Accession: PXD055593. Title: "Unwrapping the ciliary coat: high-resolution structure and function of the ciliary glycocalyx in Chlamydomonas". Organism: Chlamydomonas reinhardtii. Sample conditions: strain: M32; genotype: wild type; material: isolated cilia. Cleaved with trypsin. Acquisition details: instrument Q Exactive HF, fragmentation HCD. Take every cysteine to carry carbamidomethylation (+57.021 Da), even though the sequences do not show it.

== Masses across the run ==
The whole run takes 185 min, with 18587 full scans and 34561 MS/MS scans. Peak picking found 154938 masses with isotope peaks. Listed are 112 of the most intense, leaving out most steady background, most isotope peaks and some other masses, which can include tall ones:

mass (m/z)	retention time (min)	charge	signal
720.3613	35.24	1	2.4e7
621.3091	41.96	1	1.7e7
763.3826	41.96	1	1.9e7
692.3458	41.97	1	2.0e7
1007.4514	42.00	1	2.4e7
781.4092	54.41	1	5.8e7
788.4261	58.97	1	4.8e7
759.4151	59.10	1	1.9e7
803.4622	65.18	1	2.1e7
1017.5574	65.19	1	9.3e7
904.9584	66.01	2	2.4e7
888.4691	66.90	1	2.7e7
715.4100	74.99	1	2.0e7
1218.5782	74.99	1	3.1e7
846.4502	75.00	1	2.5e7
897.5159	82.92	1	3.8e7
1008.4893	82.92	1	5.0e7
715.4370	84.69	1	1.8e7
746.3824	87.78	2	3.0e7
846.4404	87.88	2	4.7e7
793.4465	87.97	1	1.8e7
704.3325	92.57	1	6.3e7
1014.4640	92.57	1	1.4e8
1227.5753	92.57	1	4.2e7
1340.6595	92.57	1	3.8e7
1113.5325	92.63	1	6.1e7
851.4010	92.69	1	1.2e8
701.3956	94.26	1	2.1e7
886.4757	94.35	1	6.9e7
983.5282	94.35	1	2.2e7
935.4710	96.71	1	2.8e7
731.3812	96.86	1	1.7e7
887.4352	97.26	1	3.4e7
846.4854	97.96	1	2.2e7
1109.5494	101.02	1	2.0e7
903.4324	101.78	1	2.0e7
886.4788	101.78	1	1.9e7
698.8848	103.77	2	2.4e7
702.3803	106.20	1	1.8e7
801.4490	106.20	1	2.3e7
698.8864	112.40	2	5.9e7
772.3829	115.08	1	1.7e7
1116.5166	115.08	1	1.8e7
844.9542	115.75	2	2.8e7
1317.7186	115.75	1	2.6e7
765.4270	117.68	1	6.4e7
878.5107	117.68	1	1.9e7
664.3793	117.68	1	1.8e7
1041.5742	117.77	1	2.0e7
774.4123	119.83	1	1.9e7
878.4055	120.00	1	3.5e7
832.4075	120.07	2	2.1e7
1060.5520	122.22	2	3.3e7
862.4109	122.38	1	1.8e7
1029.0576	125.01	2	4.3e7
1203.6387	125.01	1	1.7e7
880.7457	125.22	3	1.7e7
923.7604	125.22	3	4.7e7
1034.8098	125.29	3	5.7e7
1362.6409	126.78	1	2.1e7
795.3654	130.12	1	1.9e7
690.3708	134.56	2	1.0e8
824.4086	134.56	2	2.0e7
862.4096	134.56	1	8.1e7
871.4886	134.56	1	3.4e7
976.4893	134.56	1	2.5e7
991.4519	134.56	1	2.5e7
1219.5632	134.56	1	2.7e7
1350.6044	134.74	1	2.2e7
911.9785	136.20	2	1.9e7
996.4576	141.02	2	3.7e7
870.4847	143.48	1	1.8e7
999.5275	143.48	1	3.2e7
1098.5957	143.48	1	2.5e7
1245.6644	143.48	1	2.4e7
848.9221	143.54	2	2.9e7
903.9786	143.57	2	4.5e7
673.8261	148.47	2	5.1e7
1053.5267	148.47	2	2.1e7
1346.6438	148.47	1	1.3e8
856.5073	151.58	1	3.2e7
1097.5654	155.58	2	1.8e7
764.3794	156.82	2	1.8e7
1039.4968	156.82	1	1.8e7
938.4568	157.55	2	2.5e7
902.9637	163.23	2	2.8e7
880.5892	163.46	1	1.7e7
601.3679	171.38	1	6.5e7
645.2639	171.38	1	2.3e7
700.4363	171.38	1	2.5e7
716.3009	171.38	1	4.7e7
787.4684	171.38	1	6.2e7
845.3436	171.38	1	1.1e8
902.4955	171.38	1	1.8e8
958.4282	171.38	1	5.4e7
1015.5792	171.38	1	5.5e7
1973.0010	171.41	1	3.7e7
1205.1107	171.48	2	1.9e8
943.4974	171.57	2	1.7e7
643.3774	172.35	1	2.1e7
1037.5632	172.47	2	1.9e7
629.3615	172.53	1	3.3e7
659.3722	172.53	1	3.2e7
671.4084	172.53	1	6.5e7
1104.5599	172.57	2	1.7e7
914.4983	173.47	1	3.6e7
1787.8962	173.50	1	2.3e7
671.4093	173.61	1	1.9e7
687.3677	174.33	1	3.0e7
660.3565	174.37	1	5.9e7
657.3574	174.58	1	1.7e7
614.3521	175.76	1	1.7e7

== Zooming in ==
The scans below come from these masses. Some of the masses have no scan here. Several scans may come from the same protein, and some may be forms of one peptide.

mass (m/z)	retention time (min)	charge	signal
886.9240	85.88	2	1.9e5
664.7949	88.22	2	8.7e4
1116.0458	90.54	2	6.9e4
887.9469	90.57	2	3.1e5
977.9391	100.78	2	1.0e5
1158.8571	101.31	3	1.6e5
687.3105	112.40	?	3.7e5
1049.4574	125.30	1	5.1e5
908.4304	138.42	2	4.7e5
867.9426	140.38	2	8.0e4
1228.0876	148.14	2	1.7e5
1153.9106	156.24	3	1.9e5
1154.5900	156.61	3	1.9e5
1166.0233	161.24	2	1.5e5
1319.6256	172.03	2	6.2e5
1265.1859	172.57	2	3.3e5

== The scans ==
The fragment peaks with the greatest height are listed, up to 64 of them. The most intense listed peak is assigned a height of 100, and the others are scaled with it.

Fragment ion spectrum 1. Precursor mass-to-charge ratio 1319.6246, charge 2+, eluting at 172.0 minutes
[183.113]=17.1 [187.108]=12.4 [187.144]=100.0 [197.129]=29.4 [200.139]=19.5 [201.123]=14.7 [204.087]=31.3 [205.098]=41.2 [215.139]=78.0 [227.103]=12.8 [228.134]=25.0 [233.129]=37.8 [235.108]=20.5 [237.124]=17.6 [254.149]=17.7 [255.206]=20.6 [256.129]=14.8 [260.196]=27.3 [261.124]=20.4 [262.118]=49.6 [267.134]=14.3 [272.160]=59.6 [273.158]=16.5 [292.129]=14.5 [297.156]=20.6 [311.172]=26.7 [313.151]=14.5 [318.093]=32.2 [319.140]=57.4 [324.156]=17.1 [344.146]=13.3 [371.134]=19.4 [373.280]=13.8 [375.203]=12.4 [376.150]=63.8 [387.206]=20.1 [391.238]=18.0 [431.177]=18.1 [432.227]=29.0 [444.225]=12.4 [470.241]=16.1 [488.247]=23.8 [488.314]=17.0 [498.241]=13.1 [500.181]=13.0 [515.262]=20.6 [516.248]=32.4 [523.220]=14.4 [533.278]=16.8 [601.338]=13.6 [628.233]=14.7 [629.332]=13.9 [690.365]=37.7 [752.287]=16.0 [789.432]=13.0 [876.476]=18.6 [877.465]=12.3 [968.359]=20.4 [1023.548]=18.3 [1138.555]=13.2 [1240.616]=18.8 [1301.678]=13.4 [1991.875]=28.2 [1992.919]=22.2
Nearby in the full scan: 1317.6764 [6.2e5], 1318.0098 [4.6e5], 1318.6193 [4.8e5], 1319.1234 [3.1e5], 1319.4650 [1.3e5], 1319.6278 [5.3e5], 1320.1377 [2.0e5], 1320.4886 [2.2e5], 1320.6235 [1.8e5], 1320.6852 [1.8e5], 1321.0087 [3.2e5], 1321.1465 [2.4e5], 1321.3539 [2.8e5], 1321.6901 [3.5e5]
Sequence: TLGFNIPYDFN[Deamidated]DTDFSVSDDLLK as its M+1 isotope - 85%
Protein: Dynein-1-beta heavy chain, flagellar inner arm I1 complex (DHC10, Q9MBF8)
Marked peaks:
* 187.14 = a2
* 197.13 = b2-H2O
* 215.14 = b2
* 254.15 = b3-H2O
* 260.20 = y2
* 272.16 = b3
* 318.09 = internal-SDD
* 319.14 = internal-GFN
* 344.15 = internal-DDL
* 373.28 = y3
* 375.20 = internal-FNI
* 376.15 = internal-PYD
* 431.18 = internal-SDDL
* 488.25 = internal-NIPY
* 488.31 = y4
* 515.26 = b5-H2O
* 516.25 = b5-NH3
* 523.22 = internal-PYDF
* 533.28 = b5
* 629.33 = b6-NH3
* 690.37 = y6
* 789.43 = y7
* 876.48 = y8
* 1023.55 = y9
* 1138.56 = y10
* 1991.88 = y17

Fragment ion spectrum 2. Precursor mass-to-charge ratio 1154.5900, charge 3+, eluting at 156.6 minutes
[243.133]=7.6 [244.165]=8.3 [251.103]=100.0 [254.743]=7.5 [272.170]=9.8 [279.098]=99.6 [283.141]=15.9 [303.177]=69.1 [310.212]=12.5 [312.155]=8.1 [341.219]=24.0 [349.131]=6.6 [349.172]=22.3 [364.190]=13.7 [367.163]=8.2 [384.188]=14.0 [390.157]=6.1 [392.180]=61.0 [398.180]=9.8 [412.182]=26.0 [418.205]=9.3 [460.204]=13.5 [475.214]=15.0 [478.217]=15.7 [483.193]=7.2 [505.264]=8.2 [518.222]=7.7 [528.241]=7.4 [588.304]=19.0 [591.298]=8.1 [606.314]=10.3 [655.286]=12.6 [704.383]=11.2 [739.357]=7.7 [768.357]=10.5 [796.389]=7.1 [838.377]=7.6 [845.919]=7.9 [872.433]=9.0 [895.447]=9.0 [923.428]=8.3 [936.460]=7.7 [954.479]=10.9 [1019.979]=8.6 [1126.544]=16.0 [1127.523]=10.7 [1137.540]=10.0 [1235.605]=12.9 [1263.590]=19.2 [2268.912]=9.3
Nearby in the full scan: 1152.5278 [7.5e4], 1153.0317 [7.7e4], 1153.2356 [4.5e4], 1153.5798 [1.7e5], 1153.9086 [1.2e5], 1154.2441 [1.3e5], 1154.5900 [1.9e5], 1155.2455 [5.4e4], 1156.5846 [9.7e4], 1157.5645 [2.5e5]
Sequence: DYILTLPAGDRPEAFGQHPNAEISYLIEDSK as its M+2 isotope - 85%
Protein: Dynein-1-beta heavy chain, flagellar inner arm I1 complex (DHC10, Q9MBF8)
Marked peaks:
* 243.13 = internal-EI
* 251.10 = a2
* 279.10 = b2
* 283.14 = internal-PNA
* 349.17 = y3
* 364.19 = a3
* 392.18 = b3
* 412.18 = internal-PNAE
* 460.20 = y4-H2O
* 478.22 = y4
* 505.26 = b4
* 588.30 = b5-H2O
* 591.30 = y5
* 606.31 = b5
* 704.38 = y6
* 872.43 = y15++
* 936.46 = y8-H2O
* 954.48 = y8

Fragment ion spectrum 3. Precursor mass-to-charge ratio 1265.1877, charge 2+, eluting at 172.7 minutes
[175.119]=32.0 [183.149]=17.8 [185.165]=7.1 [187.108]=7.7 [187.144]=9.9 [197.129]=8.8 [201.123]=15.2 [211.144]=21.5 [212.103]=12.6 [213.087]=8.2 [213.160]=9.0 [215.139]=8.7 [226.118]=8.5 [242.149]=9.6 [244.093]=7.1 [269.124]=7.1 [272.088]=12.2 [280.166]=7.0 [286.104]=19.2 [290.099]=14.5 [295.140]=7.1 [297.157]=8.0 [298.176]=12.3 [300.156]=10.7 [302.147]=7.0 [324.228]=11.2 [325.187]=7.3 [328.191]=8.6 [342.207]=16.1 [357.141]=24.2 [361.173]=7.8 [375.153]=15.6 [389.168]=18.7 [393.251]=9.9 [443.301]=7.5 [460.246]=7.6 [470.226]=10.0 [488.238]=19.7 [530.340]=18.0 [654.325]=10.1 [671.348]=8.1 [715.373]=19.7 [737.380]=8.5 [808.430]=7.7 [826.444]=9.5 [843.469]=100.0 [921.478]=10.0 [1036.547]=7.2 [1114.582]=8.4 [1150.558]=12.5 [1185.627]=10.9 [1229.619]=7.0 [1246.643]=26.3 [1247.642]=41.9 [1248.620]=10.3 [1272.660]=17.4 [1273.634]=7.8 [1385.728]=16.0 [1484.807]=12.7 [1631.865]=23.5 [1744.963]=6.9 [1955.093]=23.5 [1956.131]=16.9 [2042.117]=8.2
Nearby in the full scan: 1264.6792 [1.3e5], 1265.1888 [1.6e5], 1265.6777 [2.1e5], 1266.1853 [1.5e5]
Sequence: DSTALSPLIFVLSAGVDPTDNLRK - 99%
Protein: Dynein-1-beta heavy chain, flagellar inner arm I1 complex (DHC10, Q9MBF8)
Marked peaks:
* 280.17 = internal-LSP-H2O
* 286.10 = b3-H2O
* 298.18 = internal-LSP
* 324.23 = internal-PLI
* 357.14 = b4-H2O
* 375.15 = b4
* 470.23 = b5-H2O
* 488.24 = b5
* 530.34 = y4
* 826.44 = y7-NH3
* 843.47 = y7
* 1114.58 = y10
* 1185.63 = y11
* 1272.66 = y12
* 1385.73 = y13
* 1484.81 = y14
* 1631.87 = y15
* 1744.96 = y16
* 1955.09 = y18
* 2042.12 = y19

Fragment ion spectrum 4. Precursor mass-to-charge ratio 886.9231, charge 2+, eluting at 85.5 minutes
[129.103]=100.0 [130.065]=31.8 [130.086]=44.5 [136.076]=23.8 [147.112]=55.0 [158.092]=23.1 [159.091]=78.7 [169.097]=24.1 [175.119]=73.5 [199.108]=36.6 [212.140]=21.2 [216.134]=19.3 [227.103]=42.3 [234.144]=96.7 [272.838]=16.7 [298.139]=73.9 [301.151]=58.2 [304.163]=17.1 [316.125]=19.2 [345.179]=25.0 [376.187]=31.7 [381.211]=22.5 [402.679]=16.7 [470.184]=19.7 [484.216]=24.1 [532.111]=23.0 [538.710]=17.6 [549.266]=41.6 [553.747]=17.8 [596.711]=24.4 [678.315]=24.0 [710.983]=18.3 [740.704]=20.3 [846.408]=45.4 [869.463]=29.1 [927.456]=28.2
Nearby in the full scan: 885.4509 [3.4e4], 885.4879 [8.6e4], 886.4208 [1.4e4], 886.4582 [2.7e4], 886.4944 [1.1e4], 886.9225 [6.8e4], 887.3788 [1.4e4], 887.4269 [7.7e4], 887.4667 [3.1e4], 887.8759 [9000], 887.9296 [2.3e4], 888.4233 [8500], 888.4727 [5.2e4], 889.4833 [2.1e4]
Sequence: KGDPEASELPAEWESK - 90%
Protein: Dynein-1-beta heavy chain, flagellar inner arm I1 complex (DHC10, Q9MBF8)
Marked peaks:
* 129.10 = y1-H2O
* 130.09 = y1-NH3
* 147.11 = y1
* 159.09 = imm(W)
* 169.10 = b2-NH3
* 199.11 = internal-PE-CO
* 216.13 = y2-H2O
* 227.10 = internal-PE
* 234.14 = y2
* 298.14 = internal-PEA
* 301.15 = b3
* 345.18 = y3-H2O
* 484.22 = internal-PAEW
* 549.27 = y4
* 678.32 = y5
* 846.41 = y7
* 927.46 = b9

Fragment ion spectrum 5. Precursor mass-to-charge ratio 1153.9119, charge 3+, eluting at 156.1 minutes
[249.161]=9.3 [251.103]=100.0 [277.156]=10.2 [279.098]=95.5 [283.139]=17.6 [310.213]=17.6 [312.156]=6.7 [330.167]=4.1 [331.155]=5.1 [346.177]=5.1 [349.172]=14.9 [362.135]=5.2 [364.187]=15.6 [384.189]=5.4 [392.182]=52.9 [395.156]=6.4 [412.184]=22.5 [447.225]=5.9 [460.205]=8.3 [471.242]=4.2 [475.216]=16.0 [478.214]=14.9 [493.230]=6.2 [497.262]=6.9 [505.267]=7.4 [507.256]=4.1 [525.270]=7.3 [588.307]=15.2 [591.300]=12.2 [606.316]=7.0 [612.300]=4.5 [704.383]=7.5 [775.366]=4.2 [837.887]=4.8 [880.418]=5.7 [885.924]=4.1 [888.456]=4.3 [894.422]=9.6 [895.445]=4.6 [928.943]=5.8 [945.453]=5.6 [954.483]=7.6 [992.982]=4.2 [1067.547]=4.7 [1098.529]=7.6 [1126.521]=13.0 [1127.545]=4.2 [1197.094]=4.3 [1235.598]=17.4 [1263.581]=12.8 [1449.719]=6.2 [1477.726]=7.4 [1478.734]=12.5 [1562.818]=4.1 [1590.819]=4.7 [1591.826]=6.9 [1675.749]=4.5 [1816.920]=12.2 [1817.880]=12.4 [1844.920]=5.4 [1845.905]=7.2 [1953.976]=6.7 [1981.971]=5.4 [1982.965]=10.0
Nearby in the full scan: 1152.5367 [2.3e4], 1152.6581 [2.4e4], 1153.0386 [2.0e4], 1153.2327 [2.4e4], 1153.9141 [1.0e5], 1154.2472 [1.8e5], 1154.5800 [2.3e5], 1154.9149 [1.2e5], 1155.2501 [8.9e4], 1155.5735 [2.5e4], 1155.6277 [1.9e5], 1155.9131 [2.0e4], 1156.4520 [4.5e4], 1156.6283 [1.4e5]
Sequence: DYILTLPAGDRPEAFGQHPNAEISYLIEDSK - 90%
Protein: Dynein-1-beta heavy chain, flagellar inner arm I1 complex (DHC10, Q9MBF8)
Marked peaks:
* 249.16 = internal-YI-CO
* 251.10 = a2
* 277.16 = internal-YI
* 279.10 = b2
* 283.14 = internal-PNA
* 312.16 = internal-EIS-H2O
* 330.17 = internal-EIS
* 349.17 = y3
* 364.19 = a3
* 392.18 = b3
* 412.18 = internal-PNAE
* 460.21 = y4-H2O
* 478.21 = y4
* 493.23 = internal-EISY
* 505.27 = b4
* 525.27 = internal-PNAEI
* 588.31 = b5-H2O
* 591.30 = y5
* 606.32 = b5
* 612.30 = internal-PNAEIS
* 704.38 = y6
* 954.48 = y8
* 1197.09 = b22++
* 1478.73 = y13
* 1816.92 = a17
* 1844.92 = b17
* 1953.98 = a18
* 1981.97 = b18
* 1982.97 = b18 M+1

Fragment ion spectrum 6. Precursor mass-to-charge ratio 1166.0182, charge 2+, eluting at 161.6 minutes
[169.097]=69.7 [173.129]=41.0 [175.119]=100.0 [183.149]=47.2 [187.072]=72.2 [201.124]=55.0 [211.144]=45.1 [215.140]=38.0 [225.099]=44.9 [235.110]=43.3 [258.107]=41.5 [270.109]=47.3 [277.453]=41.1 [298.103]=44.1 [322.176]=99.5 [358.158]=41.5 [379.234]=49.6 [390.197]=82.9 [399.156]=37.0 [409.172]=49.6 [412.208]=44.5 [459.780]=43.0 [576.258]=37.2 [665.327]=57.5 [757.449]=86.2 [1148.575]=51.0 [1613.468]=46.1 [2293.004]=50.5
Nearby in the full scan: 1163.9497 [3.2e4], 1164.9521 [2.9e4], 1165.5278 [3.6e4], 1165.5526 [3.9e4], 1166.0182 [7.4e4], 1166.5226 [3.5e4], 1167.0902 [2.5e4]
Sequence: unassigned

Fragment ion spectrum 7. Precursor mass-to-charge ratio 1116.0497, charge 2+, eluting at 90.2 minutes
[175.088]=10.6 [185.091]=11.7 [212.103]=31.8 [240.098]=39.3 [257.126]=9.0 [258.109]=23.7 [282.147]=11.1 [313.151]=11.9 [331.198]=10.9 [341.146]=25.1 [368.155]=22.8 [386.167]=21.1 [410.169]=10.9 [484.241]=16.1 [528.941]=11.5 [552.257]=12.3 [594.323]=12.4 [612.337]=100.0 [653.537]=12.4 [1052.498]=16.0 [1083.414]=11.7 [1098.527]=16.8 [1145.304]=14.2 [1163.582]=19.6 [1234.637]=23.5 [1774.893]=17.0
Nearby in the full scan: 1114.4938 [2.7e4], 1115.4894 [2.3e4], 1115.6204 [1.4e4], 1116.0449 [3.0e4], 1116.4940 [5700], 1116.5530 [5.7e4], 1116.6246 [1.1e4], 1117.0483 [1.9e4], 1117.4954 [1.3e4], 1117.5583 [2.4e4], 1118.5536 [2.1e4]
Sequence: EQQAPNESLAPMSVHPPSPSK - 90%
Protein: Uncharacterized protein (CHLRE_10g450450v5, A0A2K3DB52)
Marked peaks:
* 185.09 = internal-PS
* 212.10 = internal-PN
* 240.10 = b2-H2O
* 257.13 = internal-QQ
* 258.11 = b2
* 282.15 = internal-PPS
* 331.20 = y3
* 341.15 = internal-PNE
* 368.16 = b3-H2O
* 386.17 = b3
* 594.32 = y6-H2O
* 612.34 = y6
* 1163.58 = y11
* 1234.64 = y12
* 1774.89 = y17

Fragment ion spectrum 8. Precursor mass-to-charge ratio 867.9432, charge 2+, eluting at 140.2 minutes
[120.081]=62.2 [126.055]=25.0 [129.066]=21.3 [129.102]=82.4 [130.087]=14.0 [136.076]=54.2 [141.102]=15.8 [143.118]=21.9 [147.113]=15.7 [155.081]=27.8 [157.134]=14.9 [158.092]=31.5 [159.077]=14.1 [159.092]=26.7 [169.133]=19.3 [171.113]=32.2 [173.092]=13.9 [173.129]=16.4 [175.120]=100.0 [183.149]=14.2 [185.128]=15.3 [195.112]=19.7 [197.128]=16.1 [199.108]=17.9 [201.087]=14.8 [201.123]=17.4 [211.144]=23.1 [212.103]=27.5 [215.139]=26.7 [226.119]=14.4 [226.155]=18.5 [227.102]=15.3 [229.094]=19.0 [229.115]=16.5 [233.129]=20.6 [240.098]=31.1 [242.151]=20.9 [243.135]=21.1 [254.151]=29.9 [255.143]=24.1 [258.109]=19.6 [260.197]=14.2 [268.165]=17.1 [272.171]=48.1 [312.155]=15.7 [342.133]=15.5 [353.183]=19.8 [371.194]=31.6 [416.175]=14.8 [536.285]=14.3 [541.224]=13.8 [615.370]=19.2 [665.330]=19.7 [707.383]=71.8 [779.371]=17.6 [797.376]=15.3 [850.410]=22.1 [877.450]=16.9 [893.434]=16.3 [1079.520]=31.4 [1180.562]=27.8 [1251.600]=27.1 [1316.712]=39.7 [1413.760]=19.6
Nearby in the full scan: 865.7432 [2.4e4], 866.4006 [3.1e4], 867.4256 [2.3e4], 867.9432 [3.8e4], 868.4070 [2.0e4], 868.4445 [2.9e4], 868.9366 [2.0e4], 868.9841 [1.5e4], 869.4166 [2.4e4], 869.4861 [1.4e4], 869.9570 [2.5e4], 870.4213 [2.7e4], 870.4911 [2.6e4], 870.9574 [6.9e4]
Sequence: IEQLATWVEETYPR - 99%
Protein: Dynein-1-beta heavy chain, flagellar inner arm I1 complex (DHC10, Q9MBF8)
Marked peaks:
* 136.08 = imm(Y)
* 158.09 = y1-NH3
* 159.09 = imm(W)
* 175.12 = y1
* 215.14 = a2
* 243.14 = b2
* 255.14 = y2-NH3
* 272.17 = y2
* 353.18 = b3-H2O
* 371.19 = b3
* 536.29 = y4
* 665.33 = y5
* 893.43 = y7
* 1079.52 = y8
* 1180.56 = y9
* 1251.60 = y10

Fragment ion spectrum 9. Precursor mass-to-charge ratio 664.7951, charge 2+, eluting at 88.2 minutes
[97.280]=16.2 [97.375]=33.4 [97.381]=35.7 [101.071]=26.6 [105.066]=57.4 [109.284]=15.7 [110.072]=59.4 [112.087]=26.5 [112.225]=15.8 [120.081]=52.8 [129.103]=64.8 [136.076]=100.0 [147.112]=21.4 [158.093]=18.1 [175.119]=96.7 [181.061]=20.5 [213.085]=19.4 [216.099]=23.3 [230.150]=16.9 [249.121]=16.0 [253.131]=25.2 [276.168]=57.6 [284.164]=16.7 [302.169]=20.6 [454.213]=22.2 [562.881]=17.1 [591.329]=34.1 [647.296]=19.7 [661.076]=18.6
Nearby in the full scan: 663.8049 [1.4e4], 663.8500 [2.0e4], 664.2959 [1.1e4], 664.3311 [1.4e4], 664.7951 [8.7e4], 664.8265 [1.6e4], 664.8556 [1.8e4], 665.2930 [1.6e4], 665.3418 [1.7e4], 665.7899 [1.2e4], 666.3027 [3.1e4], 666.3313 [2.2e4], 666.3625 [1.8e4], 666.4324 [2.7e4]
Sequence: SQDEYDAMITR - 50%
Protein: Uncharacterized protein (CHLRE_10g450450v5, A0A2K3DB52), if the peptide is right
Marked peaks:
* 101.07 = imm(Q)
* 112.09 = imm(R-NH3)
* 136.08 = imm(Y)
* 158.09 = y1-NH3
* 175.12 = y1
* 216.10 = b2
* 276.17 = y2
* 591.33 = y5

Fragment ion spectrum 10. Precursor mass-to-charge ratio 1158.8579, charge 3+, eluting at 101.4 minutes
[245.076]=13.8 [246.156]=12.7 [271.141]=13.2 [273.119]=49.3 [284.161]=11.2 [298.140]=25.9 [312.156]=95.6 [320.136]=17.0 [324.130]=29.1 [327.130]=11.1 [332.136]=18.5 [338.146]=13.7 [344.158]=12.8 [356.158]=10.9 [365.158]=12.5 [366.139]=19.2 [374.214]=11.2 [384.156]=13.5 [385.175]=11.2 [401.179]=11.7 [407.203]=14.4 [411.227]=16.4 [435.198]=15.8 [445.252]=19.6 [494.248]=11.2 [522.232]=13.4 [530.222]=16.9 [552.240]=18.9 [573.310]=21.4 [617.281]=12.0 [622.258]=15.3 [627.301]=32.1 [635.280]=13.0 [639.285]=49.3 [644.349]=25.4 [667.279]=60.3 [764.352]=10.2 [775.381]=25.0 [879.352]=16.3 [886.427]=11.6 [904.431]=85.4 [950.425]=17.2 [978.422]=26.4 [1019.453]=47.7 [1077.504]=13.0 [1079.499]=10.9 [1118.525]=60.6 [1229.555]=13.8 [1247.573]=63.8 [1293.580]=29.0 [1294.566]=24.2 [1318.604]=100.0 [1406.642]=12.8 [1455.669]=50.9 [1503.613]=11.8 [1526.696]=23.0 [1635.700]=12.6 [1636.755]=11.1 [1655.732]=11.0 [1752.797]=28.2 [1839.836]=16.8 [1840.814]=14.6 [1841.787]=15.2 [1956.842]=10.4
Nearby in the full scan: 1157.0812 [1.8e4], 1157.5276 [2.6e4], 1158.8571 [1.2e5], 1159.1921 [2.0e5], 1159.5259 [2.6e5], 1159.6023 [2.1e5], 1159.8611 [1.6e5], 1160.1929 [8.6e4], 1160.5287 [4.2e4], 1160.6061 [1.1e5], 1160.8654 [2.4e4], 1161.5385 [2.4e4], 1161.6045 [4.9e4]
Sequence: SNAAGEHPDVVTDINDSPEAHAEVDEMAQAQAR - 99%
Protein: Uncharacterized protein (CHLRE_10g450450v5, A0A2K3DB52)
Marked peaks:
* 245.08 = internal-DE
* 246.16 = y2
* 271.14 = internal-AQA
* 273.12 = b3
* 298.14 = internal-PEA
* 312.16 = internal-PDV
* 320.14 = internal-EAH-H2O
* 324.13 = internal-GEH
* 327.13 = b4-NH3
* 338.15 = internal-EAH
* 344.16 = b4
* 374.21 = y3
* 384.16 = b5-NH3
* 385.18 = internal-SPEA
* 401.18 = b5
* 411.23 = internal-PDVV
* 435.20 = internal-PEAH
* 445.25 = y4
* 530.22 = b6
* 573.31 = y5
* 627.30 = internal-PDVVTD
* 635.28 = internal-PEAHAE
* 639.29 = a7
* 644.35 = y6
* 667.28 = b7
* 775.38 = y7
* 879.35 = b9
* 886.43 = y8-H2O
* 904.43 = y8
* 978.42 = b10
* 1019.45 = y9
* 1077.50 = b11
* 1118.53 = y10
* 1229.56 = y11-H2O
* 1247.57 = y11
* 1293.58 = b13
* 1318.60 = y12
* 1406.64 = b14
* 1455.67 = y13
* 1526.70 = y14
* 1635.70 = b16
* 1655.73 = y15
* 1752.80 = y16
* 1839.84 = y17

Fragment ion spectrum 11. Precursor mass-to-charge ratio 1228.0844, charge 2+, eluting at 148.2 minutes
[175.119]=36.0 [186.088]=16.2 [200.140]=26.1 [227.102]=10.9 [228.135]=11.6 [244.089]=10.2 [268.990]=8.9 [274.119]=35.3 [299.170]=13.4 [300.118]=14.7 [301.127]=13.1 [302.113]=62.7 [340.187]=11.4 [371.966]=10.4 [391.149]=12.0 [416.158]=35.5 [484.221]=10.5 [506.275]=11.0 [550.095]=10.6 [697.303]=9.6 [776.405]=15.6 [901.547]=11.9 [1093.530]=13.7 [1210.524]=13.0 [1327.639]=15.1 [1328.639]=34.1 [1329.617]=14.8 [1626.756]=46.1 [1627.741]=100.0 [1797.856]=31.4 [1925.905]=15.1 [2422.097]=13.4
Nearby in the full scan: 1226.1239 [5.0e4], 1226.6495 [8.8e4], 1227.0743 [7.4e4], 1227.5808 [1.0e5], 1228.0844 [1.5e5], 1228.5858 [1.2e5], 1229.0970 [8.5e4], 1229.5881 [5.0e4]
Sequence: DWNIQGLPSDSFSTENGVMVTR as its M+2 isotope - 80% / DWNIQ[Deamidated]GLPSDSFSTENGVMVTR as its M+1 isotope - 10%
Deamidation and a 13C precursor both add about 1 Da.
Protein: Dynein-1-beta heavy chain, flagellar inner arm I1 complex (DHC10, Q9MBF8)
Marked peaks under the best match:
* 175.12 = y1
* 186.09 = internal-QG
* 200.14 = internal-NI-CO
* 228.14 = internal-NI
* 274.12 = a2
* 299.17 = internal-IQG
* 300.12 = internal-PSD
* 302.11 = b2
* 416.16 = b3
* 506.28 = y4
* 697.30 = b6-NH3
* 776.41 = y7
* 1093.53 = y10
* 1327.64 = y12
* 1328.64 = y12 M+1
* 1626.76 = y15

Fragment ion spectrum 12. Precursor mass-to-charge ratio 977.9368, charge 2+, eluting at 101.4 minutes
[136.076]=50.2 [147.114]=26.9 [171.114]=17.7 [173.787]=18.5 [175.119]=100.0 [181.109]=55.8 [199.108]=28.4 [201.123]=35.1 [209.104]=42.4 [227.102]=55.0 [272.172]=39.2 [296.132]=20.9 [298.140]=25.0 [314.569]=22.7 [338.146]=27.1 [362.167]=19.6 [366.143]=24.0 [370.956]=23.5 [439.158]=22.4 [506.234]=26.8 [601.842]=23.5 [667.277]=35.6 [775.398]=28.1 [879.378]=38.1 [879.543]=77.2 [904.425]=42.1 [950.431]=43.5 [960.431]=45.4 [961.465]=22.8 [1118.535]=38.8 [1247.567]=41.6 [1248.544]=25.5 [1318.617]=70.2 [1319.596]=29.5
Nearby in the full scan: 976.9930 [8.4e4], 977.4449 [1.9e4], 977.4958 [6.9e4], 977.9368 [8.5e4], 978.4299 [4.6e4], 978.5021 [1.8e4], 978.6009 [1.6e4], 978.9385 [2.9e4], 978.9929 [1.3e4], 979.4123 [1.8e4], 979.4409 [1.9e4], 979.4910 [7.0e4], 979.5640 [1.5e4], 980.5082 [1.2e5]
Compared with scan 10, the neutral mass is about 1519.69 Da lighter. The peaks in common include scan 10's y7, y8, y10, y11 and y12.
Sequence: DSPEAHAEVDEMAQAQAR - 90%
Protein: Uncharacterized protein (CHLRE_10g450450v5, A0A2K3DB52)
Marked peaks:
* 175.12 = y1
* 298.14 = internal-PEA
* 338.15 = internal-EAH
* 775.40 = y7
* 904.43 = y8
* 1118.54 = y10
* 1247.57 = y11
* 1318.62 = y12

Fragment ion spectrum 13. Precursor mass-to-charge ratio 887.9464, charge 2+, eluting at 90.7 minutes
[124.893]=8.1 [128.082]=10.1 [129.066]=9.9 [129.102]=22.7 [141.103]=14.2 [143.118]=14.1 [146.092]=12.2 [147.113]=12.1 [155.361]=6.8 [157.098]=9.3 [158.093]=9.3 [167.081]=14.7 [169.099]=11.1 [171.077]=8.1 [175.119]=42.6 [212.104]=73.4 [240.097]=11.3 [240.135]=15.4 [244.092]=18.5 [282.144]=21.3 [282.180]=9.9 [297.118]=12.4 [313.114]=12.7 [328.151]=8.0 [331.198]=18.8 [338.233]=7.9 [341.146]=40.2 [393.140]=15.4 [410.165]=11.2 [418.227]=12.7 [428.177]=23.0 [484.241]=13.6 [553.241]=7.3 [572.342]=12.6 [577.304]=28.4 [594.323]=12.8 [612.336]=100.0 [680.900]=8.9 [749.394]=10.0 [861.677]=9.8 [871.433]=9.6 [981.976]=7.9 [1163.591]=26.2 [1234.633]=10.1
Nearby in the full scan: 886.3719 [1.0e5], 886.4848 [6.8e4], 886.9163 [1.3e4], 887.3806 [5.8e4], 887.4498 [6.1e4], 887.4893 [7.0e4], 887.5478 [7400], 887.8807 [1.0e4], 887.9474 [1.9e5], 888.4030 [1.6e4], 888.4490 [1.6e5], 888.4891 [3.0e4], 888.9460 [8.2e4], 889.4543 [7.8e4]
Compared with scan 7, this peptide measures about 456.21 Da lighter. The two peak together, so the shorter may have broken off the longer in the ion source. The peaks in common include that scan's y3, y6, y11 and y12.
Sequence: PNESLAPMSVHPPSPSK - 99%
Protein: Uncharacterized protein (CHLRE_10g450450v5, A0A2K3DB52)
Marked peaks:
* 129.10 = y1-H2O
* 141.10 = internal-AP-CO
* 147.11 = y1
* 169.10 = internal-AP
* 212.10 = b2
* 244.09 = internal-NE
* 282.14 = internal-PPS
* 282.18 = internal-LAP
* 331.20 = y3
* 341.15 = b3
* 410.17 = b4-H2O
* 418.23 = y4
* 428.18 = b4
* 594.32 = y6-H2O
* 612.34 = y6
* 749.39 = y7
* 1163.59 = y11
* 1234.63 = y12

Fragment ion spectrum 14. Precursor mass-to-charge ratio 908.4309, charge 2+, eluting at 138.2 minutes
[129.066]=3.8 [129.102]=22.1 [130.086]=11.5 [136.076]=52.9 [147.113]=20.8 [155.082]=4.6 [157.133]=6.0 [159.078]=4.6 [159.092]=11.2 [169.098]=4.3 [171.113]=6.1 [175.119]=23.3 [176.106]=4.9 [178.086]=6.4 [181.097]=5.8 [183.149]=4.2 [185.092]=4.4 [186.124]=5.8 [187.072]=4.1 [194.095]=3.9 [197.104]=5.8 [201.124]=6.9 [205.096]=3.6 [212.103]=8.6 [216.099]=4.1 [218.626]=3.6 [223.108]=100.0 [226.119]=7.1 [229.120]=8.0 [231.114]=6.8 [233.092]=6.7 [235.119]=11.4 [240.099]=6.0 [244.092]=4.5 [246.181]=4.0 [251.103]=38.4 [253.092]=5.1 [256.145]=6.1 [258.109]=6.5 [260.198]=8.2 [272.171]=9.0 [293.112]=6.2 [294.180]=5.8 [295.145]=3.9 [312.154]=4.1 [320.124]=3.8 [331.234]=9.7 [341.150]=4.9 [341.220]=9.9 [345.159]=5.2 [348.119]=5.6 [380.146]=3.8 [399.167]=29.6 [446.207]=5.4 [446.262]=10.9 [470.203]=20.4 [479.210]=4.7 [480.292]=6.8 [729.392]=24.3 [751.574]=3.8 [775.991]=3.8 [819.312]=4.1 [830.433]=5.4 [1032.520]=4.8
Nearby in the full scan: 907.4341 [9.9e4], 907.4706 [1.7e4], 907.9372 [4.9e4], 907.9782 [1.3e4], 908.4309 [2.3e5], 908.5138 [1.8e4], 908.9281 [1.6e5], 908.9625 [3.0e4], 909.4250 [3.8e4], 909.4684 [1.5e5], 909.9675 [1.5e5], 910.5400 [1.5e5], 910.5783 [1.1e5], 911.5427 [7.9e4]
Sequence: SYLDSYEQTPWDALK - 99%
Protein: Dynein-1-beta heavy chain, flagellar inner arm I1 complex (DHC10, Q9MBF8)
Marked peaks:
* 129.10 = y1-H2O
* 130.09 = y1-NH3
* 136.08 = imm(Y)
* 147.11 = y1
* 159.08 = internal-DA-CO
* 159.09 = imm(W)
* 187.07 = internal-DA
* 201.12 = internal-LD-CO
* 223.11 = a2
* 229.12 = internal-LD
* 233.09 = b2-H2O
* 240.10 = internal-EQ-H2O
* 251.10 = b2
* 258.11 = internal-EQ
* 260.20 = y2
* 293.11 = internal-YE
* 331.23 = y3
* 380.15 = internal-SYE
* 399.17 = internal-PWD
* 446.26 = y4
* 470.20 = internal-PWDA
* 479.21 = b4
* 729.39 = y6

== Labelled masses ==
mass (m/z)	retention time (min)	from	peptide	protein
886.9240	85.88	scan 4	KGDPEASELPAEWESK	DHC10
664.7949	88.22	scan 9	SQDEYDAMITR (only a guess)	Uncharacterized protein (A0A2K3DB52), if the peptide is right
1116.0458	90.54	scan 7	EQQAPNESLAPMSVHPPSPSK	Uncharacterized protein (A0A2K3DB52)
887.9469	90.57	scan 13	PNESLAPMSVHPPSPSK	Uncharacterized protein (A0A2K3DB52)
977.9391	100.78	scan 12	DSPEAHAEVDEMAQAQAR	Uncharacterized protein (A0A2K3DB52)
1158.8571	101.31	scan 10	SNAAGEHPDVVTDINDSPEAHAEVDEMAQAQAR	Uncharacterized protein (A0A2K3DB52)
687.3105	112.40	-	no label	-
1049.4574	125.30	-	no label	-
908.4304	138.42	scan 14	SYLDSYEQTPWDALK	DHC10
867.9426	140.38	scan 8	IEQLATWVEETYPR	DHC10
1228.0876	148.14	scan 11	DWNIQGLPSDSFSTENGVMVTR as its M+2 isotope (uncertain)	DHC10
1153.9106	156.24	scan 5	DYILTLPAGDRPEAFGQHPNAEISYLIEDSK	DHC10
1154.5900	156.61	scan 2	DYILTLPAGDRPEAFGQHPNAEISYLIEDSK as its M+2 isotope	DHC10
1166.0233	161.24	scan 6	no label	-
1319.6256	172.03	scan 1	TLGFNIPYDFN[Deamidated]DTDFSVSDDLLK as its M+1 isotope	DHC10
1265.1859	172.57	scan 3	DSTALSPLIFVLSAGVDPTDNLRK	DHC10

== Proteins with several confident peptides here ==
- Scans 1, 2, 3, 4, 5, 8, 11 and 14: 7 peptides of Dynein-1-beta heavy chain, flagellar inner arm I1 complex (DHC10, Q9MBF8). These scans cover residues 3451-3472, 3853-3868, 3916-3939, 4086-4123, 4183-4213 and 4348-4361 of its 4513 residues.
- Scans 7, 10, 12 and 13: 4 peptides of Uncharacterized protein (CHLRE_10g450450v5, A0A2K3DB52). These scans cover residues 275-307 and 354-374 of its 524 residues. Scan 9 may belong here too.